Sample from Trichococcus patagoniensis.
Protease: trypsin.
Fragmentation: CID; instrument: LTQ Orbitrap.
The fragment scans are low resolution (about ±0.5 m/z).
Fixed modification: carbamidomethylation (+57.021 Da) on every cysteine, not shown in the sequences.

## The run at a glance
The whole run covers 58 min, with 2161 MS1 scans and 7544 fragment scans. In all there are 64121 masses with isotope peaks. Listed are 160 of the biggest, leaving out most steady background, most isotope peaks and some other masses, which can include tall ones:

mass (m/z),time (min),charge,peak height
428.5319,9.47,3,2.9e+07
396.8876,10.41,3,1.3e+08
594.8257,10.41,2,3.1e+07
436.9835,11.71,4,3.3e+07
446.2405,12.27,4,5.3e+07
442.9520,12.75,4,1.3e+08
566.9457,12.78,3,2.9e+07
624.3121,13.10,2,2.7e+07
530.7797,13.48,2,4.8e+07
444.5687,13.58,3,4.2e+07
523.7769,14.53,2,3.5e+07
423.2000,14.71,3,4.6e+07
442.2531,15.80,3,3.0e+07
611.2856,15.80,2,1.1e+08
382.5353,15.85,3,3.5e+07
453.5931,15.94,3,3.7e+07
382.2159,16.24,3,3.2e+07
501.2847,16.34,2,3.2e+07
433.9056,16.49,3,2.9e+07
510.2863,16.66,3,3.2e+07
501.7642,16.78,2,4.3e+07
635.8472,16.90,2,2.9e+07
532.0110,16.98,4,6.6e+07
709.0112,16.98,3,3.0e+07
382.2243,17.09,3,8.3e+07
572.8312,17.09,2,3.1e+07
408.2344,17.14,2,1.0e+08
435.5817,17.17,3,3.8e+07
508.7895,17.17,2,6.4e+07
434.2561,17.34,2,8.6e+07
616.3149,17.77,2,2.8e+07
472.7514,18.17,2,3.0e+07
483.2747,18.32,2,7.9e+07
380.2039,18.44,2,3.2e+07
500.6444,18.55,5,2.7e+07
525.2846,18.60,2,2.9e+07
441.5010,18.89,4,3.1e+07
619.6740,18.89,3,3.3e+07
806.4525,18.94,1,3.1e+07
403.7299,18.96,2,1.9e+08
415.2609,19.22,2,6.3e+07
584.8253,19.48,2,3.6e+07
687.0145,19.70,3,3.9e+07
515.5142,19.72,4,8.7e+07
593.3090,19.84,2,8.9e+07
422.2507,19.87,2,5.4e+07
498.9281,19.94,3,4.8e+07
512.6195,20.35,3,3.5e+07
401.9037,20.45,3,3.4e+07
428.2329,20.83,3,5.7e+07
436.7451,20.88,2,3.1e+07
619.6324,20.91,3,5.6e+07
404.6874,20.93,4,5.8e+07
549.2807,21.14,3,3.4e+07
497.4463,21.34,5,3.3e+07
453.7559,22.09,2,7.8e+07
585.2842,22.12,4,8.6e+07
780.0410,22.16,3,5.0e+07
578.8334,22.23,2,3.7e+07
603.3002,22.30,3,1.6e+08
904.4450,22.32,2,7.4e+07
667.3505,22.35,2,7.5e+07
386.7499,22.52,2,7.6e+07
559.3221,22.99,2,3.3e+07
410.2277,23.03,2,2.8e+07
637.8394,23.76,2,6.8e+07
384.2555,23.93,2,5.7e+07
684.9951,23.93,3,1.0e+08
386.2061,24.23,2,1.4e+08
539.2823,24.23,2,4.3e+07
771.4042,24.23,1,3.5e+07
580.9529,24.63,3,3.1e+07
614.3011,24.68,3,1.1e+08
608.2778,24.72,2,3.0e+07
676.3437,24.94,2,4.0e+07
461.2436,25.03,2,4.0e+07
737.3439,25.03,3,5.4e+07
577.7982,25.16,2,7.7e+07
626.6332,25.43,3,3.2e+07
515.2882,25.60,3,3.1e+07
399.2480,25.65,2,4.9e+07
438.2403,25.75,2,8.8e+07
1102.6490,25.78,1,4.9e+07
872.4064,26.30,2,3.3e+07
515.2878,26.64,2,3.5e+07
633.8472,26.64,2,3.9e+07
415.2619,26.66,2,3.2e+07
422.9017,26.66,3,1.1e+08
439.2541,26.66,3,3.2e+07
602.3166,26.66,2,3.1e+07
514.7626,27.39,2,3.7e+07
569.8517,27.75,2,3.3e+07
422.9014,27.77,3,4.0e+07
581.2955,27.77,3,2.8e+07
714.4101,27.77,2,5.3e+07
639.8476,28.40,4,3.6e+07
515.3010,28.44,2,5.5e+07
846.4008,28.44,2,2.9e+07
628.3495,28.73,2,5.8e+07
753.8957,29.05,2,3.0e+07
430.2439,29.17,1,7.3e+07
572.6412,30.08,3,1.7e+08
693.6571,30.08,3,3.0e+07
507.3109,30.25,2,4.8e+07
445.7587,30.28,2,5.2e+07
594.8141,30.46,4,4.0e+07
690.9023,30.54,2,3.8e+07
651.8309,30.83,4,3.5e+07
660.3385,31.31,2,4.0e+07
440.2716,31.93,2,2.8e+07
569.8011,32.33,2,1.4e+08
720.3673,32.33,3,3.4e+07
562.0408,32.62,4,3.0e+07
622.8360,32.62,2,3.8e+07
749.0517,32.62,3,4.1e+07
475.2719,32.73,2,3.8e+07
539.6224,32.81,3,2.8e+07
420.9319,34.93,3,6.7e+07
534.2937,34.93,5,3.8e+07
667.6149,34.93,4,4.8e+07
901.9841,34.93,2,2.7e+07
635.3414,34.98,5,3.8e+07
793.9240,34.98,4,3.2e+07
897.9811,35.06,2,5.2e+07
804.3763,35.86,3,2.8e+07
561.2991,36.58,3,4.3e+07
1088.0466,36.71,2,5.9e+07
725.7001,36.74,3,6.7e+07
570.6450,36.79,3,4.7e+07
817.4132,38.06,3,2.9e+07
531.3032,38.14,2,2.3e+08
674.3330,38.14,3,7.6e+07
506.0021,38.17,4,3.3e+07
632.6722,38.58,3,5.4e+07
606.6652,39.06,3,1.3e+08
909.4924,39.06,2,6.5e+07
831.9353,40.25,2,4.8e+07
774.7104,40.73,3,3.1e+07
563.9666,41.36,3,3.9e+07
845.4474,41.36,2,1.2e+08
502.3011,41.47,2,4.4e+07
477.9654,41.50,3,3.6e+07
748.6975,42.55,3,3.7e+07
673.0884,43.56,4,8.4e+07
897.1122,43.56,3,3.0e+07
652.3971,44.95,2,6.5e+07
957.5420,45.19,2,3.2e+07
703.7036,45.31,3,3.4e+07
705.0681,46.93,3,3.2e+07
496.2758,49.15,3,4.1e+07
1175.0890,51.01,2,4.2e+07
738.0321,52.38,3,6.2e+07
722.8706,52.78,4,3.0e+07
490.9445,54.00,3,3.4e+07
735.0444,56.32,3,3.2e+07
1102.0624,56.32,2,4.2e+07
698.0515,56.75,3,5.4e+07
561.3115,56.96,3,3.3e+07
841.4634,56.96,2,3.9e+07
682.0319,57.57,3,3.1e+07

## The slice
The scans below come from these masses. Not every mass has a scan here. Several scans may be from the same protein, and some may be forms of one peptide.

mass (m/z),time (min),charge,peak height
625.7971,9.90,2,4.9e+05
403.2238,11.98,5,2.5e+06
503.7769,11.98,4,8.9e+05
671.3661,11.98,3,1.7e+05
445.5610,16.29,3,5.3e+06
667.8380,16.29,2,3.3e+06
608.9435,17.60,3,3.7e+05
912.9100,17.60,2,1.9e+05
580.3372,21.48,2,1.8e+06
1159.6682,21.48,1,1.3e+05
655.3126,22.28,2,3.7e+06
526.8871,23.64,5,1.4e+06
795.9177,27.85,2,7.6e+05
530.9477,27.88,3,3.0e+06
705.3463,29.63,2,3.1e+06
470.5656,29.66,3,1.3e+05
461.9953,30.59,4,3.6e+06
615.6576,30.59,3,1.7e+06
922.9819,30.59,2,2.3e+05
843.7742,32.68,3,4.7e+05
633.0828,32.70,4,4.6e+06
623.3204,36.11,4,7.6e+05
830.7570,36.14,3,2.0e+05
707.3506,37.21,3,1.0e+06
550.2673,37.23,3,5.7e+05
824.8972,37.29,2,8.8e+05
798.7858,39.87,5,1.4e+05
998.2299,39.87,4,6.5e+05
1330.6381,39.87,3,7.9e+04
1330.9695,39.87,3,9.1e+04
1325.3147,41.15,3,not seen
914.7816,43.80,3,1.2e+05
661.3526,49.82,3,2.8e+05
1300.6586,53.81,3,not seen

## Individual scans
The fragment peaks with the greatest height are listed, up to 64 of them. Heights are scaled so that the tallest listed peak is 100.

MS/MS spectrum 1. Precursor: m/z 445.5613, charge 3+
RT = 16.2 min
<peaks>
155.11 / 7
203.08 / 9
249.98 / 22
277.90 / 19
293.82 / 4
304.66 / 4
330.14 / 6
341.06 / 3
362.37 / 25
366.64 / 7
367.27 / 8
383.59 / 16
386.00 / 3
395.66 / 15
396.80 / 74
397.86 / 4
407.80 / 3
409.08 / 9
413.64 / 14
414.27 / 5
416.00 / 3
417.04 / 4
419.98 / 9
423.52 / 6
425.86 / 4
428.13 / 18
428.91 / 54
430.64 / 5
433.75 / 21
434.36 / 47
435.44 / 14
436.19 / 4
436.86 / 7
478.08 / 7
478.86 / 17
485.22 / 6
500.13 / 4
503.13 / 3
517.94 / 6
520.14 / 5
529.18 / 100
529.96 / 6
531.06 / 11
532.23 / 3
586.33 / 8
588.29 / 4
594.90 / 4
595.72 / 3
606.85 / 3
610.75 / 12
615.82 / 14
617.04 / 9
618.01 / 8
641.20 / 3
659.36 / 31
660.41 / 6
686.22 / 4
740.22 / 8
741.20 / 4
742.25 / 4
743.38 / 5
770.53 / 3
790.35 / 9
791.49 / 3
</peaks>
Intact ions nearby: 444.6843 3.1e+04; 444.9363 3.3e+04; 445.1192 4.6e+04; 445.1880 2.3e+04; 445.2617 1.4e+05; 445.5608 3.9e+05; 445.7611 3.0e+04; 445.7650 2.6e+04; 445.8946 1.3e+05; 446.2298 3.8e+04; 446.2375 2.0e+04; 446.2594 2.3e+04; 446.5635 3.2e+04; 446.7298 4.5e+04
Candidate: NYTSVAITGSHGK (99%)
From: UDP-N-acetylmuramate--L-alanine ligase (murC, A0A2T5IQU9)
Assigned peaks: 249.98 is a2 | 277.90 is b2 | 293.82 is y6++ | 428.13 is y4 | 478.86 is y10++ | 485.22 is y5 | 529.18 is y11++ | 594.90 is b12++ | 610.75 is y12++

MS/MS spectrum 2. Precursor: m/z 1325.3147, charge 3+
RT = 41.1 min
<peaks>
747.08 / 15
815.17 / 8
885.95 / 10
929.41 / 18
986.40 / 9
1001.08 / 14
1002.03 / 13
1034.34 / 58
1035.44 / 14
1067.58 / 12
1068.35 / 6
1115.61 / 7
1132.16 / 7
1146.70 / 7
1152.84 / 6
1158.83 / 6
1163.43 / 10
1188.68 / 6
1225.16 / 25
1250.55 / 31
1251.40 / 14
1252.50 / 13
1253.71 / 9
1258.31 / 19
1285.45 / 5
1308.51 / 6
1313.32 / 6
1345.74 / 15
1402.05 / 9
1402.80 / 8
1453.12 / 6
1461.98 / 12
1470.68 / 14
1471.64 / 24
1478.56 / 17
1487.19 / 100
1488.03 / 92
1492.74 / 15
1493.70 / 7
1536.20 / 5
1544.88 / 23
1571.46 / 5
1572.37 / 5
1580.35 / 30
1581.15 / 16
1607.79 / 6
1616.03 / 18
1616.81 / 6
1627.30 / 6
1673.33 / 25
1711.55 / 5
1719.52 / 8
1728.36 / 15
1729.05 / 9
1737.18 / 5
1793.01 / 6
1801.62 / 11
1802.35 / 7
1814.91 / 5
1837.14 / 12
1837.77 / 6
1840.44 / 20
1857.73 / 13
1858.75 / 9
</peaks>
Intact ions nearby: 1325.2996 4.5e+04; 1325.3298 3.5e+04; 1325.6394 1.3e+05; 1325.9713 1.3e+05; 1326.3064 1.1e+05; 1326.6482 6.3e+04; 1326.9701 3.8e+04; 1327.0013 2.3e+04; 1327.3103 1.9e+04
Candidate: MAVAEQNAADGLLGKEIEYISYDNKSEPSESTSVATR (99%)
From: Amino acid/amide ABC transporter substrate-binding protein (HAAT family) (C8U37_106109, A0A2T5IMD8)
Assigned peaks: 747.08 is y14++ | 815.17 is b8 | 885.95 is y16++ | 1034.34 is y10 | 1035.44 is y10 isotope | 1067.58 is y19++ | 1115.61 is y31+++ | 1132.16 is y20++ | 1163.43 is y11 | 1188.68 is y21++ | 1225.16 is y34+++ | 1250.55 is y12 | 1251.40 is y12 isotope | 1345.74 is y24++ | 1402.05 is y25++ | 1470.68 is b27++ | 1487.19 is y27++ | 1492.74 is y14 | 1493.70 is y14 isotope | 1544.88 is y28++ | 1580.35 is y29++ | 1607.79 is y15 | 1616.03 is y30++ | 1627.30 is b30++ | 1711.55 is b17 | 1801.62 is y33++ | 1837.14 is y34++ | 1857.73 is y17 | 1858.75 is y17 isotope

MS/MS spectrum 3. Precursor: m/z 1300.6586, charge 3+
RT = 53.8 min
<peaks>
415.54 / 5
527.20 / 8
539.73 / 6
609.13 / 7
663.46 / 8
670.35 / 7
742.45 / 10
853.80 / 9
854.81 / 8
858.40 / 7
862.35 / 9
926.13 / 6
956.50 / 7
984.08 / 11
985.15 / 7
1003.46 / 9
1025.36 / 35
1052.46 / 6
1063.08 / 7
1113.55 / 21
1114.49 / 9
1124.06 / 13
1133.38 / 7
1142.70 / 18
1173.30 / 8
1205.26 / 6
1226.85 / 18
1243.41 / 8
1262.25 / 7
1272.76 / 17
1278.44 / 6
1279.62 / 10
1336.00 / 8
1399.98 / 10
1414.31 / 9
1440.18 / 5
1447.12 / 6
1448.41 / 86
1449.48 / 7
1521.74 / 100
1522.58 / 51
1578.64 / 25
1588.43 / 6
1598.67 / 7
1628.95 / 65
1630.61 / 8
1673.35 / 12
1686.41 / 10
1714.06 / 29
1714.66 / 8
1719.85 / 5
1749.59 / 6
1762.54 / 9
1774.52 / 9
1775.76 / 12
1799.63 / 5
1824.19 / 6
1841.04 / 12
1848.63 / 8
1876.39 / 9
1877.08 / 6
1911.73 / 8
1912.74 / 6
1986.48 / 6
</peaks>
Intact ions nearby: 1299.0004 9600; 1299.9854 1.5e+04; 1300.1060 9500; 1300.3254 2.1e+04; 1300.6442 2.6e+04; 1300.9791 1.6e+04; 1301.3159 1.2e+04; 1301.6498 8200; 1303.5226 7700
Candidate: GLDDAGITIM(ox)PFGAANITPDLTVIAGNAFPDSHEEIAK isolated at M+2 (98%)
From: UDP-N-acetylmuramate--L-alanine ligase (murC, A0A2T5IQU9)
Assigned peaks: 742.45 is y21+++ | 956.50 is y18++ | 1003.46 is b10 | 1025.36 is y9 | 1052.46 is y30+++ | 1113.55 is y21++ | 1124.06 is y32+++ | 1142.70 is y33+++ | 1226.85 is y23++ | 1243.41 is y11 | 1399.98 is y27++ | 1414.31 is y13 | 1448.41 is y28++ | 1521.74 is y29++ | 1578.64 is y30++ | 1598.67 is y15 | 1628.95 is y31++ | 1714.06 is y33++ | 1719.85 is b34++ | 1749.59 is y34++ | 1774.52 is b18 | 1775.76 is b35-NH3++ or b35-H2O++ | 1841.04 is b36++ | 1876.39 is b37++

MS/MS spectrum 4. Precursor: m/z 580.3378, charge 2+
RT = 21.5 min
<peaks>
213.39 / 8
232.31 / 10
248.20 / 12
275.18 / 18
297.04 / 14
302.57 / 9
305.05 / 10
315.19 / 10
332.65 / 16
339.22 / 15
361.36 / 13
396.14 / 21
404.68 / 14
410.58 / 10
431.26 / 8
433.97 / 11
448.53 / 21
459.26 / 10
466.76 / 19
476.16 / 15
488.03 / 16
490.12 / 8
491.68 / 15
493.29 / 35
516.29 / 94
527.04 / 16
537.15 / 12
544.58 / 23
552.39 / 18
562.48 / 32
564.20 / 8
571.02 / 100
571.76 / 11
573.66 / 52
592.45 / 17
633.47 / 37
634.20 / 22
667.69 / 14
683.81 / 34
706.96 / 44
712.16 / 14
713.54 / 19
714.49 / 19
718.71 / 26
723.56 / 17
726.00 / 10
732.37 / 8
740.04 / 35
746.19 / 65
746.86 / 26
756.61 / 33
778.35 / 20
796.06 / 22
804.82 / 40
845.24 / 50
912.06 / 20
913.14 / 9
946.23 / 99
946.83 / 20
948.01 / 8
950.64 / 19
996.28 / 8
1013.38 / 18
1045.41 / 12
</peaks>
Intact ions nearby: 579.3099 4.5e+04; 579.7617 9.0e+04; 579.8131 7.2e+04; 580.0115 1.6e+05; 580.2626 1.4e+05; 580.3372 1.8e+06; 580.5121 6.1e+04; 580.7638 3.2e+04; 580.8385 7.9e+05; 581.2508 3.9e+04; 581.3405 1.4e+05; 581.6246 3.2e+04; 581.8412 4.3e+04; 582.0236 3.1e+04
Candidate: NVTVITNVATK (99%)
From: Alkyl hydroperoxide reductase subunit F (C8U37_1082, A0A2T5IKS9)
Assigned peaks: 297.04 is b3-H2O | 396.14 is b4-H2O | 527.04 is b5 | 571.02 is parent-H2O++ | 633.47 is y6 | 746.19 is y7 | 845.24 is y8 | 946.23 is y9 | 996.28 is b10-NH3 | 1013.38 is b10 | 1045.41 is y10

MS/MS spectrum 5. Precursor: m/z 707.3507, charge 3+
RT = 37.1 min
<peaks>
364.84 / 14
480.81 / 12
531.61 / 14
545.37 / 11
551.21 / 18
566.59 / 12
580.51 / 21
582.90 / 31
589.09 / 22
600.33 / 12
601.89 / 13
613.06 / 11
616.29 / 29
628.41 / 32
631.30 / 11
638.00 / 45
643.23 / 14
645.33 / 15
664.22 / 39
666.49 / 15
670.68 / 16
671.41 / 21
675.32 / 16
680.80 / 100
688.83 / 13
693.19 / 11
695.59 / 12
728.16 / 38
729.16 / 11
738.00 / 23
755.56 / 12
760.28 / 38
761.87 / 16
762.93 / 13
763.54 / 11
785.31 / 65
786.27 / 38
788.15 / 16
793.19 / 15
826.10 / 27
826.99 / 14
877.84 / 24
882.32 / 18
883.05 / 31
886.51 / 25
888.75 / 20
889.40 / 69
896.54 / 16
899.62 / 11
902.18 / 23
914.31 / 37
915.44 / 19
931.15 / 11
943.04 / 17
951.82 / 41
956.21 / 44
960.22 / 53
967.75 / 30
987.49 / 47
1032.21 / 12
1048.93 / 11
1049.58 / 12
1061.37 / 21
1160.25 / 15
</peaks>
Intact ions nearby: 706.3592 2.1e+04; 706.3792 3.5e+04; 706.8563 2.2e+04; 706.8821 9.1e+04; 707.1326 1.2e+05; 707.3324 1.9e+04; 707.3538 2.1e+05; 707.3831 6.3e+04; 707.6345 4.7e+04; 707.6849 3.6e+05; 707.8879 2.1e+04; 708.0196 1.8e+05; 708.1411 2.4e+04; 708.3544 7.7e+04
Candidate: GKYPVTFYGFAEDNDVVAK (99%)
From: UDP-N-acetylmuramate--L-alanine ligase (murC, A0A2T5IQU9)
Assigned peaks: 480.81 is y9++ | 580.51 is b10++ | 582.90 is y11++ | 616.29 is b11++ | 645.33 is y6 | 664.22 is y12++ | 680.80 is b12++ | 760.28 is y7 | 788.15 is y14++ | 793.19 is b7 | 886.51 is y16++ | 889.40 is y8 | 902.18 is b16++ | 951.82 is b17++ | 956.21 is b8 | 960.22 is y9 | 967.75 is y17++ | 987.49 is b18++ | 1032.21 is y18++ | 1160.25 is b10

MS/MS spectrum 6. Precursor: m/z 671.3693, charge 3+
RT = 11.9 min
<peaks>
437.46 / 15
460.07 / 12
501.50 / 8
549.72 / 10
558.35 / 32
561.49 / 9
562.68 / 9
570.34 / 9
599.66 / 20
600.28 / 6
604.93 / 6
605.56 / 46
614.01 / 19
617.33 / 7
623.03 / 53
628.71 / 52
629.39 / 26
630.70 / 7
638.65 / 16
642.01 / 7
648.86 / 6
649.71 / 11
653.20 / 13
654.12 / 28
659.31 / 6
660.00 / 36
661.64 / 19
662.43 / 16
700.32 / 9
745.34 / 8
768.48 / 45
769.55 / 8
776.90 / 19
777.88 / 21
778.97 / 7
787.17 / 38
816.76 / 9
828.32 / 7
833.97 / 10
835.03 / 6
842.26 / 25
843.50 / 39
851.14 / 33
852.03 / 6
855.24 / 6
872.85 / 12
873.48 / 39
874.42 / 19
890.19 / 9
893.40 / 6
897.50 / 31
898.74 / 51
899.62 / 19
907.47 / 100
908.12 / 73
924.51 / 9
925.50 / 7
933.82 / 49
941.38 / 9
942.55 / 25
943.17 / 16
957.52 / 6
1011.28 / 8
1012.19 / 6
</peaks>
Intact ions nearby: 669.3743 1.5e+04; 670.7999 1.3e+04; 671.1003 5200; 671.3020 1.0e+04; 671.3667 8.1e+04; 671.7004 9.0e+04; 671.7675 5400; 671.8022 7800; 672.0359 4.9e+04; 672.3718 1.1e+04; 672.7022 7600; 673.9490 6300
Candidate: VVLQGRDENKGSLRPSEK (99%)
From: Phosphoserine phosphatase (C8U37_11423, A0A2T5IHH9)
Assigned peaks: 437.46 is y8++ | 460.07 is y4 | 501.50 is y9++ | 558.35 is y10++ | 561.49 is b10-H2O++ | 570.34 is b10++ | 605.56 is y16+++ | 623.03 is y11++ | 638.65 is y17+++ | 768.48 is b7 | 769.55 is b7 isotope | 776.90 is b14++ | 787.17 is y14++ | 851.14 is y15++ | 873.48 is y8 | 874.42 is y8 isotope | 897.50 is b8 | 907.47 is y16++ | 924.51 is b17-H2O++ | 933.82 is b17++

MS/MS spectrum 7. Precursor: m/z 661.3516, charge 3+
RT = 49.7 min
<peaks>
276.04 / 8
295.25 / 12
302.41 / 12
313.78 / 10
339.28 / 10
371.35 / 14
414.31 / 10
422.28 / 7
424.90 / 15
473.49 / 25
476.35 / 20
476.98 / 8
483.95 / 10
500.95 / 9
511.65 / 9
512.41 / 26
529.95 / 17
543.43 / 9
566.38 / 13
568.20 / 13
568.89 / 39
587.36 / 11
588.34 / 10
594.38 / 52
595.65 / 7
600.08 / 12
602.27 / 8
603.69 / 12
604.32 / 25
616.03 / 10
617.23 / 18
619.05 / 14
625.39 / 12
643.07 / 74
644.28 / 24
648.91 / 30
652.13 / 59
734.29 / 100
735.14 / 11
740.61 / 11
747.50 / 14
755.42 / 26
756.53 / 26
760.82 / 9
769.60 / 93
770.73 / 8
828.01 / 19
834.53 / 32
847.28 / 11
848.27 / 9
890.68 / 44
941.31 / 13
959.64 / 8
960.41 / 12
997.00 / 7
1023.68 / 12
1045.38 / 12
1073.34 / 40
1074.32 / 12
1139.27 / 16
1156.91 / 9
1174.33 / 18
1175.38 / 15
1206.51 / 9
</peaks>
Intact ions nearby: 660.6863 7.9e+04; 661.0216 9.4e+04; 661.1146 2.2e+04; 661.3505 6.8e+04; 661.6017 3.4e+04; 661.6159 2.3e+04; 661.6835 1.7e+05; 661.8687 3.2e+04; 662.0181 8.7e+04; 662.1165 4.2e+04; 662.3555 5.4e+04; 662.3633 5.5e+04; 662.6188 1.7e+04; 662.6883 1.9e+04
Candidate: no confident match

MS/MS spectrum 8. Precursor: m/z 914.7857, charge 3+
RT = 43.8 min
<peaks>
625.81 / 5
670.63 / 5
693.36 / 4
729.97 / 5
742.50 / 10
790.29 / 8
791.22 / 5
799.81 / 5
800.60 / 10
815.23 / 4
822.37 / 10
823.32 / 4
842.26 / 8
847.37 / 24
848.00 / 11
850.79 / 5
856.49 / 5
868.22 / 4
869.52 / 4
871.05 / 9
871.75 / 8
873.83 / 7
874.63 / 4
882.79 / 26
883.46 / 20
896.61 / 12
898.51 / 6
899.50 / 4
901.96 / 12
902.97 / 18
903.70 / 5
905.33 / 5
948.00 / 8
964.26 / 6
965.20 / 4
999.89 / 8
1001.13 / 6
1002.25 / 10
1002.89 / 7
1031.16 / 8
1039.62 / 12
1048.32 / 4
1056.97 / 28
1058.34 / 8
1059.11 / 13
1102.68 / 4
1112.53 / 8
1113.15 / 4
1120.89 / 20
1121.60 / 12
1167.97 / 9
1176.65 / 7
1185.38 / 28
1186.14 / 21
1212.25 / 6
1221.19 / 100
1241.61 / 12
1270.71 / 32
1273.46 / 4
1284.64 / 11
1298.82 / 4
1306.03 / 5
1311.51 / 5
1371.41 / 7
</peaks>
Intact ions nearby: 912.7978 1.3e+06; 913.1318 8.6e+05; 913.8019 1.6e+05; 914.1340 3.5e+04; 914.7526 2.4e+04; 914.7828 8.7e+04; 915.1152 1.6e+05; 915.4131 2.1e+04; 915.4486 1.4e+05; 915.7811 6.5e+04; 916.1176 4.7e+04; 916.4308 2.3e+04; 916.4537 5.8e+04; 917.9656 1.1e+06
Against scan 2, the neutral mass is about 1231.59 Da lighter. Shared peaks include scan 2's b8. Shifted by that mass, divided by the ion's charge: scan 2's y24++ to 729.97 (y12++ here), y34++ to 1221.19 (y22++ here).
Candidate: MAVAEQNAADGLLGKEIEYISYDNK (99%)
From: Amino acid/amide ABC transporter substrate-binding protein (HAAT family) (C8U37_106109, A0A2T5IMD8)
Assigned peaks: 729.97 is y12++ | 815.23 is b8 | 856.49 is b17++ | 1056.97 is y19++ | 1058.34 is b11 | 1059.11 is b20++ | 1102.68 is b21++ | 1120.89 is y20++ | 1221.19 is y22++ | 1241.61 is b23++ | 1270.71 is y23++ | 1273.46 is y10 | 1284.64 is b13 | 1298.82 is b24++

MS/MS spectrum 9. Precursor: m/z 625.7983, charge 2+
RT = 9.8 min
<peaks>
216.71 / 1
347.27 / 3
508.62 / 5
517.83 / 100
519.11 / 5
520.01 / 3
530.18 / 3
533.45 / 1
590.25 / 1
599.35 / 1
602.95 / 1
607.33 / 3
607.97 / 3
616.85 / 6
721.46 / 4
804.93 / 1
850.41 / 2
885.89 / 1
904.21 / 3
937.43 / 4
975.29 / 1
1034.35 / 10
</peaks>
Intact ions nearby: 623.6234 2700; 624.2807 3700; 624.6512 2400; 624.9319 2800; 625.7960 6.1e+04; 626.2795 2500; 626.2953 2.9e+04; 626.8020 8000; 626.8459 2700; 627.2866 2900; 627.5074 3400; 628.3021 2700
Candidate: SEPSESTSVATR (99%)
From: Amino acid/amide ABC transporter substrate-binding protein (HAAT family) (C8U37_106109, A0A2T5IMD8)
Assigned peaks: 347.27 is y3 | 508.62 is y10-H2O++ | 517.83 is y10++ | 530.18 is b5 | 616.85 is parent-H2O++ | 721.46 is y7 | 904.21 is b9 | 937.43 is y9 | 975.29 is b10 | 1034.35 is y10

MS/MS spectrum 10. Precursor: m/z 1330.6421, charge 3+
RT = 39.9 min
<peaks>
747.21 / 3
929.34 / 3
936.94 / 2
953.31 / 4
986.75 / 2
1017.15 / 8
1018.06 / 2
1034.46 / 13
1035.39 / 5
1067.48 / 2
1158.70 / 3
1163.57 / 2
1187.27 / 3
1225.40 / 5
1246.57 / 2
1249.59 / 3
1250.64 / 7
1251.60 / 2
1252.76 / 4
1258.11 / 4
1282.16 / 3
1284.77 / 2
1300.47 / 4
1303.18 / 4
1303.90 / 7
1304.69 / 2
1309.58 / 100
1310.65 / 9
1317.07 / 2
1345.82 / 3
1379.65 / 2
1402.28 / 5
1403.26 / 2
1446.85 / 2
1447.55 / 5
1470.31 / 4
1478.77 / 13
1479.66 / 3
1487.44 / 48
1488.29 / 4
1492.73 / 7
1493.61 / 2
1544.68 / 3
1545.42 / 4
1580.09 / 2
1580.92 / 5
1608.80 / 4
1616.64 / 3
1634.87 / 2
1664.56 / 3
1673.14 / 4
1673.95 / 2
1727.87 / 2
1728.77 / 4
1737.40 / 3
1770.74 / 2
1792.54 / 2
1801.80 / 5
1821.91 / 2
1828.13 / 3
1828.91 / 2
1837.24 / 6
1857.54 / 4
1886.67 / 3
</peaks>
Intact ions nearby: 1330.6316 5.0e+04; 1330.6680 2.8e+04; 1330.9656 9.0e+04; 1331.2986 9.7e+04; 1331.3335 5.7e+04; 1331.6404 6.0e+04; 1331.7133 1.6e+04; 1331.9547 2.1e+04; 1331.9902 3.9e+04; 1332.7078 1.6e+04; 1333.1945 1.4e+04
Against scan 2, the neutral mass is about 15.98 Da heavier. Shared peaks include that scan's y11, y12, y14, y24++, y25++, y27++, y28++ and y29++. Moved by the same mass, divided by the ion's charge: that scan's b27++ to 1478.77.
Candidate: M(ox)AVAEQNAADGLLGKEIEYISYDNKSEPSESTSVATR (99%)
From: Amino acid/amide ABC transporter substrate-binding protein (HAAT family) (C8U37_106109, A0A2T5IMD8)
Assigned peaks: 1017.15 is b10 | 1018.06 is b10 isotope | 1034.46 is y10 | 1035.39 is y10 isotope | 1163.57 is y11 | 1187.27 is b12 | 1249.59 is b23++ | 1250.64 is y12 | 1251.60 is y12 isotope | 1300.47 is b13 | 1345.82 is y24++ | 1402.28 is y25++ | 1478.77 is b27++ | 1487.44 is y27++ | 1492.73 is y14 | 1493.61 is y14 isotope | 1544.68 is y28++ | 1580.09 is y29++ | 1770.74 is y16

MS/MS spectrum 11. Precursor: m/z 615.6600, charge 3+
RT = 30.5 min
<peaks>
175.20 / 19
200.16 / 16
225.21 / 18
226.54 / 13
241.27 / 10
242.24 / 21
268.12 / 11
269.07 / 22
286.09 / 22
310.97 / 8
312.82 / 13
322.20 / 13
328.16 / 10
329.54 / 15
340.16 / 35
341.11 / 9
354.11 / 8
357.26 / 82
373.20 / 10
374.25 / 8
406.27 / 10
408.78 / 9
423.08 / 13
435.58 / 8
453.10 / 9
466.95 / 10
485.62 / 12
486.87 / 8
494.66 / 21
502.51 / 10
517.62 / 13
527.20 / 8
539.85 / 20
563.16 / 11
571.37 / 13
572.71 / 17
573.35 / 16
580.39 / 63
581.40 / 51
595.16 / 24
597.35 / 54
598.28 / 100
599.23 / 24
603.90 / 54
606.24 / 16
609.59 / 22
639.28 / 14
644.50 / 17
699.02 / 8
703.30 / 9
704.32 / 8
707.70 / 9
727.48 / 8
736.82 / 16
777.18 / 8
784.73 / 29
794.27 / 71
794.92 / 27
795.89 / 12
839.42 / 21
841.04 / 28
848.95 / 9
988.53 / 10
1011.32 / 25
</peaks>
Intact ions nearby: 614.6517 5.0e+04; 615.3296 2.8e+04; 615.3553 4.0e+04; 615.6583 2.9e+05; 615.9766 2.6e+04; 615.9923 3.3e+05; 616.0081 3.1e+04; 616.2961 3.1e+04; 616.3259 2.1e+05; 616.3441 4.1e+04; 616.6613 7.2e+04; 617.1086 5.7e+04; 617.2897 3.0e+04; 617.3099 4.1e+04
Candidate: EKDGQVSIGDLADKIEK (99%)
From: UDP-N-acetylmuramate--L-alanine ligase (murC, A0A2T5IQU9)
Assigned peaks: 373.20 is b3 | 595.16 is y11++ | 598.28 is b12-H2O++ | 639.28 is b6-H2O | 644.50 is y12++ | 703.30 is y6 | 736.82 is y14++ | 777.18 is b15-NH3++ | 794.27 is y15++ | 988.53 is y9

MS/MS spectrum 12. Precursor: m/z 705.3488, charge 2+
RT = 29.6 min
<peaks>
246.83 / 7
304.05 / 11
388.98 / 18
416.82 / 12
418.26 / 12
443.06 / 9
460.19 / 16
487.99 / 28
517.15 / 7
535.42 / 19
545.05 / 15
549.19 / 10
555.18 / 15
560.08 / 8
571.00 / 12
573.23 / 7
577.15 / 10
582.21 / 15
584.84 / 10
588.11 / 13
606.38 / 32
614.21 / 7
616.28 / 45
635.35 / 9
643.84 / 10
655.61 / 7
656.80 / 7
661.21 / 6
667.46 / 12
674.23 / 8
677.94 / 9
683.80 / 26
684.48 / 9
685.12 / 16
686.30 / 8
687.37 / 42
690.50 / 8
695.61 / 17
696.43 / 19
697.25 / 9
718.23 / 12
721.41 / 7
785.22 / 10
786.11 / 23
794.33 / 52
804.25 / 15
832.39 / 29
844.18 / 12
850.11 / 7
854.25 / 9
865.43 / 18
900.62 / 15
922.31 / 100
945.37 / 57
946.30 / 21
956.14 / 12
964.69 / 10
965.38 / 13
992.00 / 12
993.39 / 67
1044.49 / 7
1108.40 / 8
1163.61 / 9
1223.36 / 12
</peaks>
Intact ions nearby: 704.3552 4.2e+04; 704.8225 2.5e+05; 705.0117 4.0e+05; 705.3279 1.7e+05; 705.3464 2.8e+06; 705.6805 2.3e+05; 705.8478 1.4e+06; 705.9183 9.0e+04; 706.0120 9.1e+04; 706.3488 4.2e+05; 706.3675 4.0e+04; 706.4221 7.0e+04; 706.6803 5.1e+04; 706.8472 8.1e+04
Candidate: VFGLAGASTGMNER (99%)
From: NADPH-dependent 2,4-dienoyl-CoA reductase/sulfur reductase-like enzyme (C8U37_10398, A0A2T5IPG5)
Assigned peaks: 304.05 is y2 or b3 | 418.26 is y3 | 460.19 is a5 | 517.15 is a6 | 549.19 is y4 | 573.23 is y12-H2O++ | 582.21 is y12++ | 606.38 is y5 | 616.28 is b7 | 655.61 is y13++ | 696.43 is parent-H2O++ | 794.33 is y7 | 804.25 is b9 | 865.43 is y8 | 922.31 is y9 | 993.39 is y10 | 1163.61 is y12

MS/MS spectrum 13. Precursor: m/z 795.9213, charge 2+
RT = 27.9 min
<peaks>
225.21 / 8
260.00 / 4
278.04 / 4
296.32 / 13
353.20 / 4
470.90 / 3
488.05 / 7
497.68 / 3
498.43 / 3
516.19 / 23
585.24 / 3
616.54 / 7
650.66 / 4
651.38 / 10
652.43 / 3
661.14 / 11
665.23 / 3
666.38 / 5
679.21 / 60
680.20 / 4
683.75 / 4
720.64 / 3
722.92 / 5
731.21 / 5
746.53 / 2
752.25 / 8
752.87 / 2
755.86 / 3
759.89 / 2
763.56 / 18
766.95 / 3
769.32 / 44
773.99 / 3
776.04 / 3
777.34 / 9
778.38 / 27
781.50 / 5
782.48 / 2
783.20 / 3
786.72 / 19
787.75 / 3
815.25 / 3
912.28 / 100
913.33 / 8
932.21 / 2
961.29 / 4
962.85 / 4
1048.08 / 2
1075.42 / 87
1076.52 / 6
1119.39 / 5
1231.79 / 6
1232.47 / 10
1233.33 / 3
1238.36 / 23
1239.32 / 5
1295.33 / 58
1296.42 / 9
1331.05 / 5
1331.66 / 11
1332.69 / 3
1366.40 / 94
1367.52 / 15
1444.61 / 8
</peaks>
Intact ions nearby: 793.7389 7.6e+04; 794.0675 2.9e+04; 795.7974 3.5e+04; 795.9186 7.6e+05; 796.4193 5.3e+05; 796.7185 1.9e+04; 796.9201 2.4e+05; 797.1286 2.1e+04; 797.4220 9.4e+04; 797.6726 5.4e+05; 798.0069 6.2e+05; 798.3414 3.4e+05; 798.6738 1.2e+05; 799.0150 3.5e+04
Candidate: SHAGYYPNASAIVLK (99%)
From: NADPH-dependent 2,4-dienoyl-CoA reductase/sulfur reductase-like enzyme (C8U37_10398, A0A2T5IPG5)
Assigned peaks: 225.21 is b2 | 260.00 is y2 | 278.04 is b3-H2O | 296.32 is b3 | 353.20 is b4 | 488.05 is a5 | 516.19 is b5 | 651.38 is a6 | 661.14 is b6-H2O | 679.21 is b6 | 680.20 is b6 isotope | 683.75 is y13++ | 776.04 is b7 | 786.72 is parent-H2O++ | 912.28 is y9 | 913.33 is y9 isotope | 961.29 is b9 | 1075.42 is y10 | 1076.52 is y10 isotope | 1119.39 is b11 | 1232.47 is b12 | 1233.33 is b12 isotope | 1238.36 is y11 | 1239.32 is y11 isotope | 1295.33 is y12 | 1296.42 is y12 isotope | 1331.66 is b13 | 1332.69 is b13 isotope | 1366.40 is y13 | 1367.52 is y13 isotope | 1444.61 is b14

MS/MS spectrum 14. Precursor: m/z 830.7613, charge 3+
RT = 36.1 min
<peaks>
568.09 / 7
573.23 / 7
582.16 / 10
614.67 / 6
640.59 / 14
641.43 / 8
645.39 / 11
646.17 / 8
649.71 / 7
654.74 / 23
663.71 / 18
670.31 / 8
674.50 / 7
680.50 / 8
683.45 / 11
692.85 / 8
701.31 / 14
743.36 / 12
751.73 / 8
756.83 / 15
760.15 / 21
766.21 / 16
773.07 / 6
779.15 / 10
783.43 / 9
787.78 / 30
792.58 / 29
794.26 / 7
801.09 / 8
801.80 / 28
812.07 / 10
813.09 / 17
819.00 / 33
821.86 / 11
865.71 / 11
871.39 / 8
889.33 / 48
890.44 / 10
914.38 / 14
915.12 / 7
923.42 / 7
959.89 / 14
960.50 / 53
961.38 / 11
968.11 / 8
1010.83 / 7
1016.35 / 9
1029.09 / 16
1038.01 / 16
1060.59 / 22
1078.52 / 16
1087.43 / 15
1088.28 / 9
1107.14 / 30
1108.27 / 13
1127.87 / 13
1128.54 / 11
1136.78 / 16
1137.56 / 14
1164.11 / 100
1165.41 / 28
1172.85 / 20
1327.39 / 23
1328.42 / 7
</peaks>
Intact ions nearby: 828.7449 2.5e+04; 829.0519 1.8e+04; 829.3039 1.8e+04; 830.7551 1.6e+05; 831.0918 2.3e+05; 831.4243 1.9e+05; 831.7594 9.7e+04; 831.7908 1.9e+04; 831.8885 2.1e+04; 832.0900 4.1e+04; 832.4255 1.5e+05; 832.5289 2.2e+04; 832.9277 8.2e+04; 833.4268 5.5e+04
Relative to scan 5, this peptide measures about 370.23 Da heavier. Recurring here: scan 5's y7, y8, y9 and y17++. Moved by the same mass, divided by the ion's charge: scan 5's b11++ to 801.09 (b14++ here), b12++ to 865.71 (b15++ here), b16++ to 1087.43 (b19++ here), b17++ to 1136.78 (b20++ here).
Candidate: ELKGKYPVTFYGFAEDNDVVAK (99%)
From: UDP-N-acetylmuramate--L-alanine ligase (murC, A0A2T5IQU9)
Assigned peaks: 582.16 is b10++ | 663.71 is b11++ | 756.83 is b13-H2O++ | 760.15 is y7 | 801.09 is b14++ | 865.71 is b15++ | 889.33 is y8 | 890.44 is y8 isotope | 914.38 is b16-H2O++ | 923.42 is b16++ | 960.50 is y9 | 961.38 is y9 isotope | 968.11 is y17++ | 1016.35 is b9 | 1038.01 is b18++ | 1060.59 is y19++ | 1078.52 is b19-H2O++ | 1087.43 is b19++ | 1107.14 is y10 | 1108.27 is y10 isotope | 1136.78 is b20++ | 1327.39 is y12 | 1328.42 is y12 isotope

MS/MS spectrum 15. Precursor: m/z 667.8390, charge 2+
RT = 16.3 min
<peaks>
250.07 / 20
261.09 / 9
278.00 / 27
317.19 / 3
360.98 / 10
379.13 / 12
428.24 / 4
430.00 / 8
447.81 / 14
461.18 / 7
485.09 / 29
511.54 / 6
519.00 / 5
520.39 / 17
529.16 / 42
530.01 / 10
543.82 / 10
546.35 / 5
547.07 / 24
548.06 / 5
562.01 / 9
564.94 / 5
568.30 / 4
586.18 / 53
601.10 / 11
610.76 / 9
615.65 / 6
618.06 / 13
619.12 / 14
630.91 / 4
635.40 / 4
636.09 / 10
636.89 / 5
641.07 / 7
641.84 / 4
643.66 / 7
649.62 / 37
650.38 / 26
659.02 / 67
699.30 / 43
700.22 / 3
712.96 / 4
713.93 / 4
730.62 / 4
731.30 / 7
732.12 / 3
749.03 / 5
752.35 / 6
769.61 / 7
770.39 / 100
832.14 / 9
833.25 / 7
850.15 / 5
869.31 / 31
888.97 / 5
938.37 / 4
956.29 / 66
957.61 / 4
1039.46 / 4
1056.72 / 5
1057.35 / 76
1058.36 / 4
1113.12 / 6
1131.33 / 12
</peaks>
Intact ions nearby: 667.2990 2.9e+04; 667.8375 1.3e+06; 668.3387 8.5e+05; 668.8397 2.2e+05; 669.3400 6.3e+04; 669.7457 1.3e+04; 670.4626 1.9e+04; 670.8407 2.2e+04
The same neutral mass as scan 1, at another charge and at about the same time. Shared peaks include that scan's b2, y4, y5, y11++ and y12++.
Candidate: NYTSVAITGSHGK (99%)
From: UDP-N-acetylmuramate--L-alanine ligase (murC, A0A2T5IQU9)
Assigned peaks: 250.07 is a2 | 261.09 is b2-NH3 | 278.00 is b2 | 360.98 is b3-H2O | 379.13 is b3 | 428.24 is y4 | 485.09 is y5 | 520.39 is y11-H2O++ | 529.16 is y11++ | 547.07 is b5-H2O | 564.94 is b5 | 586.18 is y6 | 610.76 is y12++ | 618.06 is b6-H2O | 619.12 is b6-NH3 | 636.09 is b6 | 636.89 is b6 isotope | 659.02 is parent-H2O++ | 699.30 is y7 | 700.22 is y7 isotope | 731.30 is b7-H2O | 752.35 is y8-H2O | 770.39 is y8 | 832.14 is b8-H2O | 850.15 is b8 | 869.31 is y9 | 938.37 is y10-H2O | 956.29 is y10 | 1039.46 is y11-H2O | 1057.35 is y11 | 1058.36 is y11 isotope | 1131.33 is b11

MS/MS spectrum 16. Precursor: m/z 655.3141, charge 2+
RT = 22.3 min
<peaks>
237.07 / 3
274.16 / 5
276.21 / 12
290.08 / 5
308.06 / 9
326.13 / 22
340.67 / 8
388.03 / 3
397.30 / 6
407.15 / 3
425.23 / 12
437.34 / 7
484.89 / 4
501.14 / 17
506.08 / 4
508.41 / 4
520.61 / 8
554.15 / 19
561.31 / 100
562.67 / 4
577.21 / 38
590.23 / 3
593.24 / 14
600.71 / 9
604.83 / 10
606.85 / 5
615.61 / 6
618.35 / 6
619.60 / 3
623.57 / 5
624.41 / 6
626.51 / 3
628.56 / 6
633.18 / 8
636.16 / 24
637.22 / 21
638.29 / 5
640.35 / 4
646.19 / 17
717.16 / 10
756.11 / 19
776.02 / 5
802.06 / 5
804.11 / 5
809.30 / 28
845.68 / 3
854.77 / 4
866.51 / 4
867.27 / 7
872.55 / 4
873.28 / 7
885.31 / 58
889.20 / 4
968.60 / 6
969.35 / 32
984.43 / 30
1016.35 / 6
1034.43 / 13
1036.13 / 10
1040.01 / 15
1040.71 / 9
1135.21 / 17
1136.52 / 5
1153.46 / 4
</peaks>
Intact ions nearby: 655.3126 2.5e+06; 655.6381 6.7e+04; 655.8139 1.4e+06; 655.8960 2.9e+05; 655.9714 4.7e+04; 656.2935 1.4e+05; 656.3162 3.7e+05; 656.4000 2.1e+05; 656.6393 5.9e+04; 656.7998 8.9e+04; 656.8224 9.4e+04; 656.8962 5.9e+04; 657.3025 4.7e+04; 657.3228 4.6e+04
Candidate: GVIACGEDAYVR (99%)
From: UDP-N-acetylmuramate--L-alanine ligase (murC, A0A2T5IQU9)
Assigned peaks: 274.16 is y2 | 437.34 is y3 | 501.14 is b5 | 520.61 is y9++ | 577.21 is y10++ | 646.19 is parent-H2O++ | 802.06 is b8 | 809.30 is y7 | 873.28 is b9 | 969.35 is y8 | 1036.13 is b10 | 1136.52 is y10-NH3 | 1153.46 is y10

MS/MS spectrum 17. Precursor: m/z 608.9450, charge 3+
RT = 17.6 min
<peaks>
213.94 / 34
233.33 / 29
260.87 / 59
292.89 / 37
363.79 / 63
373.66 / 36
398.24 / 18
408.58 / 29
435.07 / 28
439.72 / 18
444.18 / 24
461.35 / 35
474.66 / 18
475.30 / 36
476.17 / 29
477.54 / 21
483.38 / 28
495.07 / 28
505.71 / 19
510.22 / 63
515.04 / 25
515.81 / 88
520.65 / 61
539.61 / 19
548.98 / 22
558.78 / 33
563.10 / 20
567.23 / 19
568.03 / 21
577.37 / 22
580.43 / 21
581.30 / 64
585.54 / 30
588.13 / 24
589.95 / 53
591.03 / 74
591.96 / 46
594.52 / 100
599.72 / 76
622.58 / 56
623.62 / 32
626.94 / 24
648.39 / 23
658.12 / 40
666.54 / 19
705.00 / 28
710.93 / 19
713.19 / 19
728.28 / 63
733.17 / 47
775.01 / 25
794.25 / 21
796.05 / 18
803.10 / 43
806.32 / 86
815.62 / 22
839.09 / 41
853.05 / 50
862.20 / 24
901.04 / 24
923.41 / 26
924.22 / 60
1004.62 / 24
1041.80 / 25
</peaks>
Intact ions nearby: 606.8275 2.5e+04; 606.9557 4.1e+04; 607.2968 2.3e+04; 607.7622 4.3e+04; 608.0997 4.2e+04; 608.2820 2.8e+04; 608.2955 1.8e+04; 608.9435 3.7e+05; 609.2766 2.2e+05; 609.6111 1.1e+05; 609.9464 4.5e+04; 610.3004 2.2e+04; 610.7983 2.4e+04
Candidate: AAAPAQAFSSNM(ox)GEAETR (90%)
From: Dihydrolipoamide acetyltransferase component of pyruvate dehydrogenase complex (C8U37_101219, A0A2T5IRD0)
Assigned peaks: 213.94 is b3 | 408.58 is b9++ | 505.71 is y9++ | 510.22 is b6 | 581.30 is b7 | 588.13 is y5-NH3 | 622.58 is y11++ | 658.12 is y12++ | 710.93 is b15++ | 728.28 is b8 | 806.32 is y15++ | 923.41 is y8

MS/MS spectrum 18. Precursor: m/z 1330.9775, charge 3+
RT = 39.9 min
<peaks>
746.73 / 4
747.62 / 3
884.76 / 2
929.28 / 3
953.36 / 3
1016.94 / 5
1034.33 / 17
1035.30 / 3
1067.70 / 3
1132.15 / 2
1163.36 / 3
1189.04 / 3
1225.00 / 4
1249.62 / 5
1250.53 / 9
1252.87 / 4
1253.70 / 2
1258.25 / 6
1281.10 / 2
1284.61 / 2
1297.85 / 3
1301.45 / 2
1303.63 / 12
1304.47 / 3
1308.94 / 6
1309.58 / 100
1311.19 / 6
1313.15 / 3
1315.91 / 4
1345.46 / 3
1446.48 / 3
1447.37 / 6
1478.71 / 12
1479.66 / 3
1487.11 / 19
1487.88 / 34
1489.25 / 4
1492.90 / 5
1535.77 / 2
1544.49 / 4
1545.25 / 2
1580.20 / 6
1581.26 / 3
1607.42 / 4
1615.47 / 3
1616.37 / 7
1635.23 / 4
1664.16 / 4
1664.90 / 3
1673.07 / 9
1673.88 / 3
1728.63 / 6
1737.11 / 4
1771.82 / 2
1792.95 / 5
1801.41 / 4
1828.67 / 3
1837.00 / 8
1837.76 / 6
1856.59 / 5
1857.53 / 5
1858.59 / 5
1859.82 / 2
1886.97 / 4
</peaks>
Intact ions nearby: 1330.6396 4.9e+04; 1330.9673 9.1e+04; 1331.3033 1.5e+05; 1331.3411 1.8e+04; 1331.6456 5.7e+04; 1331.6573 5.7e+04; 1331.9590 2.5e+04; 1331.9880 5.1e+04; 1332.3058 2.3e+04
Candidate: M(ox)AVAEQNAADGLLGKEIEYISYDNKSEPSESTSVATR isolated at M+1 (90%)
From: Amino acid/amide ABC transporter substrate-binding protein (HAAT family) (C8U37_106109, A0A2T5IMD8)
Assigned peaks: 1034.33 is y10 | 1035.30 is y10 isotope | 1163.36 is y11 | 1249.62 is b23++ | 1250.53 is y12 | 1252.87 is y22++ | 1345.46 is y24++ | 1478.71 is b27++ | 1487.11 is y27++ | 1544.49 is y28++ | 1580.20 is y29++ | 1607.42 is y15 | 1635.23 is b30++ | 1673.07 is y31++ | 1801.41 is y33++ | 1837.00 is y34++ | 1856.59 is b18

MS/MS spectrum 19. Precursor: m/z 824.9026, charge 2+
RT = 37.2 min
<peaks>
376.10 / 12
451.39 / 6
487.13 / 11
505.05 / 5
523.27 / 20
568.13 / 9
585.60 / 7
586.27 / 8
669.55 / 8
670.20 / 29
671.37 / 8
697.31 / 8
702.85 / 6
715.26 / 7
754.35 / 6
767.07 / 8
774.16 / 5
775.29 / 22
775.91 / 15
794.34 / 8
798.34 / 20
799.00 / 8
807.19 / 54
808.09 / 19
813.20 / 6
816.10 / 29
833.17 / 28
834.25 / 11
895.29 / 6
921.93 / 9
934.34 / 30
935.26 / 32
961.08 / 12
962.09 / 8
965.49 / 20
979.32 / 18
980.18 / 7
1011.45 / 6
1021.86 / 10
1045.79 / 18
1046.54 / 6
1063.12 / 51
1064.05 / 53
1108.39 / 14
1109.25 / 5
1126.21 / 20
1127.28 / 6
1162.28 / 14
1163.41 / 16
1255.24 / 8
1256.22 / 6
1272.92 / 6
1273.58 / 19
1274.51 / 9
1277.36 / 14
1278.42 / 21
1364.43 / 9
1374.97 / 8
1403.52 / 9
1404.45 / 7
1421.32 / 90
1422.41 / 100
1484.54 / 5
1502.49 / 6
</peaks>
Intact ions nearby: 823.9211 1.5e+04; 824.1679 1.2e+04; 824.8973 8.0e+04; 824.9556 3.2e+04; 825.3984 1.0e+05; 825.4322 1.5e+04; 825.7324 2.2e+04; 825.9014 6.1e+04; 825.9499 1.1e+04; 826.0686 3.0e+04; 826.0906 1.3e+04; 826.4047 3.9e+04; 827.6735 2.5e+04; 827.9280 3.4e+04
Candidate: VQGSDVETYFFTQK (99%)
From: UDP-N-acetylmuramate--L-alanine ligase (murC, A0A2T5IQU9)
Assigned peaks: 376.10 is y3 | 487.13 is b5 | 505.05 is y4-H2O | 523.27 is y4 or y8-H2O++ | 568.13 is b6-H2O | 586.27 is b6 | 670.20 is y5 | 671.37 is y5 isotope | 715.26 is b7 | 775.29 is y13++ | 799.00 is b8-NH3 | 833.17 is y6 | 834.25 is y6 isotope | 934.34 is y7 | 961.08 is b9-H2O | 979.32 is b9 | 980.18 is b9 isotope | 1063.12 is y8 | 1108.39 is b10-H2O | 1126.21 is b10 | 1127.28 is b10 isotope | 1162.28 is y9 | 1255.24 is b11-H2O | 1273.58 is b11 | 1274.51 is b11 isotope | 1277.36 is y10 | 1364.43 is y11 | 1403.52 is y12-H2O | 1421.32 is y12 | 1422.41 is y12 isotope | 1484.54 is b13-H2O | 1502.49 is b13

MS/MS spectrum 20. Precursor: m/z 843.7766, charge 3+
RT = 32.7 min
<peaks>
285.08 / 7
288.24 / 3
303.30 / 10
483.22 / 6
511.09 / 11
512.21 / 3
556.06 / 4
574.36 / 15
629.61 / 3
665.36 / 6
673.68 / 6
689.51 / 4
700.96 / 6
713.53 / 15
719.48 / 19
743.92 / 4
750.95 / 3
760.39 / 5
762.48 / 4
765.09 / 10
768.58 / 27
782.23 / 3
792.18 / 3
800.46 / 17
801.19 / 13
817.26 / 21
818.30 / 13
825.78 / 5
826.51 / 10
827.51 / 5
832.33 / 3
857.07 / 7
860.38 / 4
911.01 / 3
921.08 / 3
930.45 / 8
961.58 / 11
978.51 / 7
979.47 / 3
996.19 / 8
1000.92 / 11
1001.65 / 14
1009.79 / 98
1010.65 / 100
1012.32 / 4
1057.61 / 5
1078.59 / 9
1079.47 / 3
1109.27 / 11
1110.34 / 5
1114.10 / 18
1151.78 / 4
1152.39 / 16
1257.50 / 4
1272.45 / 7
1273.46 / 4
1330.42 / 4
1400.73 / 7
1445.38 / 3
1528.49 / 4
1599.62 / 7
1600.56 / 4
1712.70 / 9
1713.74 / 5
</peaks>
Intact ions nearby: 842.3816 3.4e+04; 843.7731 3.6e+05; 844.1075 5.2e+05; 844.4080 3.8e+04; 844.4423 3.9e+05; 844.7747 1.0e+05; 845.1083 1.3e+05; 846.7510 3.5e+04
Candidate: LIFHPTTGEIYGAQAIGADGVDKR (99%)
From: NADPH-dependent 2,4-dienoyl-CoA reductase/sulfur reductase-like enzyme (C8U37_10398, A0A2T5IPG5)
Assigned peaks: 285.08 is y2-H2O | 303.30 is y2 | 483.22 is a4 | 511.09 is b4 | 512.21 is b4 isotope | 574.36 is y5 | 665.36 is b12++ | 700.96 is b13++ | 713.53 is y21-H2O+++ | 719.48 is y21+++ | 760.39 is y7 | 765.09 is b14++ | 768.58 is y22+++ | 800.46 is b15++ | 817.26 is y8 | 818.30 is y8 isotope | 857.07 is b16++ | 860.38 is y17++ | 911.01 is y18++ | 921.08 is b18++ | 930.45 is y9 | 961.58 is y19++ | 1000.92 is y20-H2O++ | 1001.65 is y10 or y20-NH3++ | 1009.79 is y20++ | 1078.59 is y21++ | 1109.27 is b10 | 1110.34 is b10 isotope | 1114.10 is b22++ | 1152.39 is y22++ | 1257.50 is y13 | 1272.45 is b11 | 1273.46 is b11 isotope | 1400.73 is b13 | 1528.49 is b14 | 1599.62 is b15 | 1600.56 is b15 isotope | 1712.70 is b16 | 1713.74 is b16 isotope

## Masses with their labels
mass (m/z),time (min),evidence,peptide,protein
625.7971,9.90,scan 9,SEPSESTSVATR,Amino acid/amide ABC transporter substrate-binding protein (HAAT family) (A0A2T5IMD8)
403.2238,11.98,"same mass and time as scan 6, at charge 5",VVLQGRDENKGSLRPSEK,Phosphoserine phosphatase (A0A2T5IHH9)
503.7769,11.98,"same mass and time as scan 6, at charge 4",VVLQGRDENKGSLRPSEK,Phosphoserine phosphatase (A0A2T5IHH9)
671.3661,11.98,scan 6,VVLQGRDENKGSLRPSEK,Phosphoserine phosphatase (A0A2T5IHH9)
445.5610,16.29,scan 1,NYTSVAITGSHGK,murC
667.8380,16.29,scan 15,NYTSVAITGSHGK,murC
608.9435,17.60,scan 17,AAAPAQAFSSNM(ox)GEAETR,Dihydrolipoamide acetyltransferase component of pyruvate dehydrogenase complex (A0A2T5IRD0)
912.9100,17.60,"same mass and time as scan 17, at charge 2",AAAPAQAFSSNM(ox)GEAETR,Dihydrolipoamide acetyltransferase component of pyruvate dehydrogenase complex (A0A2T5IRD0)
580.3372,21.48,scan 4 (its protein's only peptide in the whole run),NVTVITNVATK,Alkyl hydroperoxide reductase subunit F (A0A2T5IKS9) (rests on one peptide)
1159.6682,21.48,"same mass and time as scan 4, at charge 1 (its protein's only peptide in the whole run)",NVTVITNVATK,Alkyl hydroperoxide reductase subunit F (A0A2T5IKS9) (rests on one peptide)
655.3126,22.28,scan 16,GVIACGEDAYVR,murC
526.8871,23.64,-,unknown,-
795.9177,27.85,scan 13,SHAGYYPNASAIVLK,"NADPH-dependent 2,4-dienoyl-CoA reductase/sulfur reductase-like enzyme (A0A2T5IPG5)"
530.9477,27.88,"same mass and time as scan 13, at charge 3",SHAGYYPNASAIVLK,"NADPH-dependent 2,4-dienoyl-CoA reductase/sulfur reductase-like enzyme (A0A2T5IPG5)"
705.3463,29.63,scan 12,VFGLAGASTGMNER,"NADPH-dependent 2,4-dienoyl-CoA reductase/sulfur reductase-like enzyme (A0A2T5IPG5)"
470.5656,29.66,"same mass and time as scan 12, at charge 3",VFGLAGASTGMNER,"NADPH-dependent 2,4-dienoyl-CoA reductase/sulfur reductase-like enzyme (A0A2T5IPG5)"
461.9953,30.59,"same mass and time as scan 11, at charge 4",EKDGQVSIGDLADKIEK,murC
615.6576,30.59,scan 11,EKDGQVSIGDLADKIEK,murC
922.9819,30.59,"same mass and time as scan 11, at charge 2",EKDGQVSIGDLADKIEK,murC
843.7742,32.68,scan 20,LIFHPTTGEIYGAQAIGADGVDKR,"NADPH-dependent 2,4-dienoyl-CoA reductase/sulfur reductase-like enzyme (A0A2T5IPG5)"
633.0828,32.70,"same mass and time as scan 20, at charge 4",LIFHPTTGEIYGAQAIGADGVDKR,"NADPH-dependent 2,4-dienoyl-CoA reductase/sulfur reductase-like enzyme (A0A2T5IPG5)"
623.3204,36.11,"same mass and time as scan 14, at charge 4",ELKGKYPVTFYGFAEDNDVVAK,murC
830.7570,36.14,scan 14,ELKGKYPVTFYGFAEDNDVVAK,murC
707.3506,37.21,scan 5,GKYPVTFYGFAEDNDVVAK,murC
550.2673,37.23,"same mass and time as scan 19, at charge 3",VQGSDVETYFFTQK,murC
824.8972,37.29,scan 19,VQGSDVETYFFTQK,murC
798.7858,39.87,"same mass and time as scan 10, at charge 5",M(ox)AVAEQNAADGLLGKEIEYISYDNKSEPSESTSVATR,Amino acid/amide ABC transporter substrate-binding protein (HAAT family) (A0A2T5IMD8)
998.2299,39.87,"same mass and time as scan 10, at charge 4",M(ox)AVAEQNAADGLLGKEIEYISYDNKSEPSESTSVATR,Amino acid/amide ABC transporter substrate-binding protein (HAAT family) (A0A2T5IMD8)
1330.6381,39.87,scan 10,M(ox)AVAEQNAADGLLGKEIEYISYDNKSEPSESTSVATR,Amino acid/amide ABC transporter substrate-binding protein (HAAT family) (A0A2T5IMD8)
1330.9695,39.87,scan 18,M(ox)AVAEQNAADGLLGKEIEYISYDNKSEPSESTSVATR isolated at M+1,Amino acid/amide ABC transporter substrate-binding protein (HAAT family) (A0A2T5IMD8)
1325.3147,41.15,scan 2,MAVAEQNAADGLLGKEIEYISYDNKSEPSESTSVATR,Amino acid/amide ABC transporter substrate-binding protein (HAAT family) (A0A2T5IMD8)
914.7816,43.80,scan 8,MAVAEQNAADGLLGKEIEYISYDNK,Amino acid/amide ABC transporter substrate-binding protein (HAAT family) (A0A2T5IMD8)
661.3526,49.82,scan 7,unknown,-
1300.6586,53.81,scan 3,GLDDAGITIM(ox)PFGAANITPDLTVIAGNAFPDSHEEIAK isolated at M+2,murC

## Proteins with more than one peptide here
- Scans 1, 3, 5, 11, 14, 15, 16 and 19: 7 peptides of UDP-N-acetylmuramate--L-alanine ligase (murC, A0A2T5IQU9). These scans cover residues 31-82, 103-115, 202-235 and 379-395 of its 443 residues.
- Scans 2, 8, 9, 10 and 18: 3 peptides of Amino acid/amide ABC transporter substrate-binding protein (HAAT family) (C8U37_106109, A0A2T5IMD8). These scans cover residues 55-91 of its 382 residues.
- Scans 12, 13 and 20: 3 peptides of NADPH-dependent 2,4-dienoyl-CoA reductase/sulfur reductase-like enzyme (C8U37_10398, A0A2T5IPG5). These scans cover residues 331-344 and 362-400 of its 551 residues.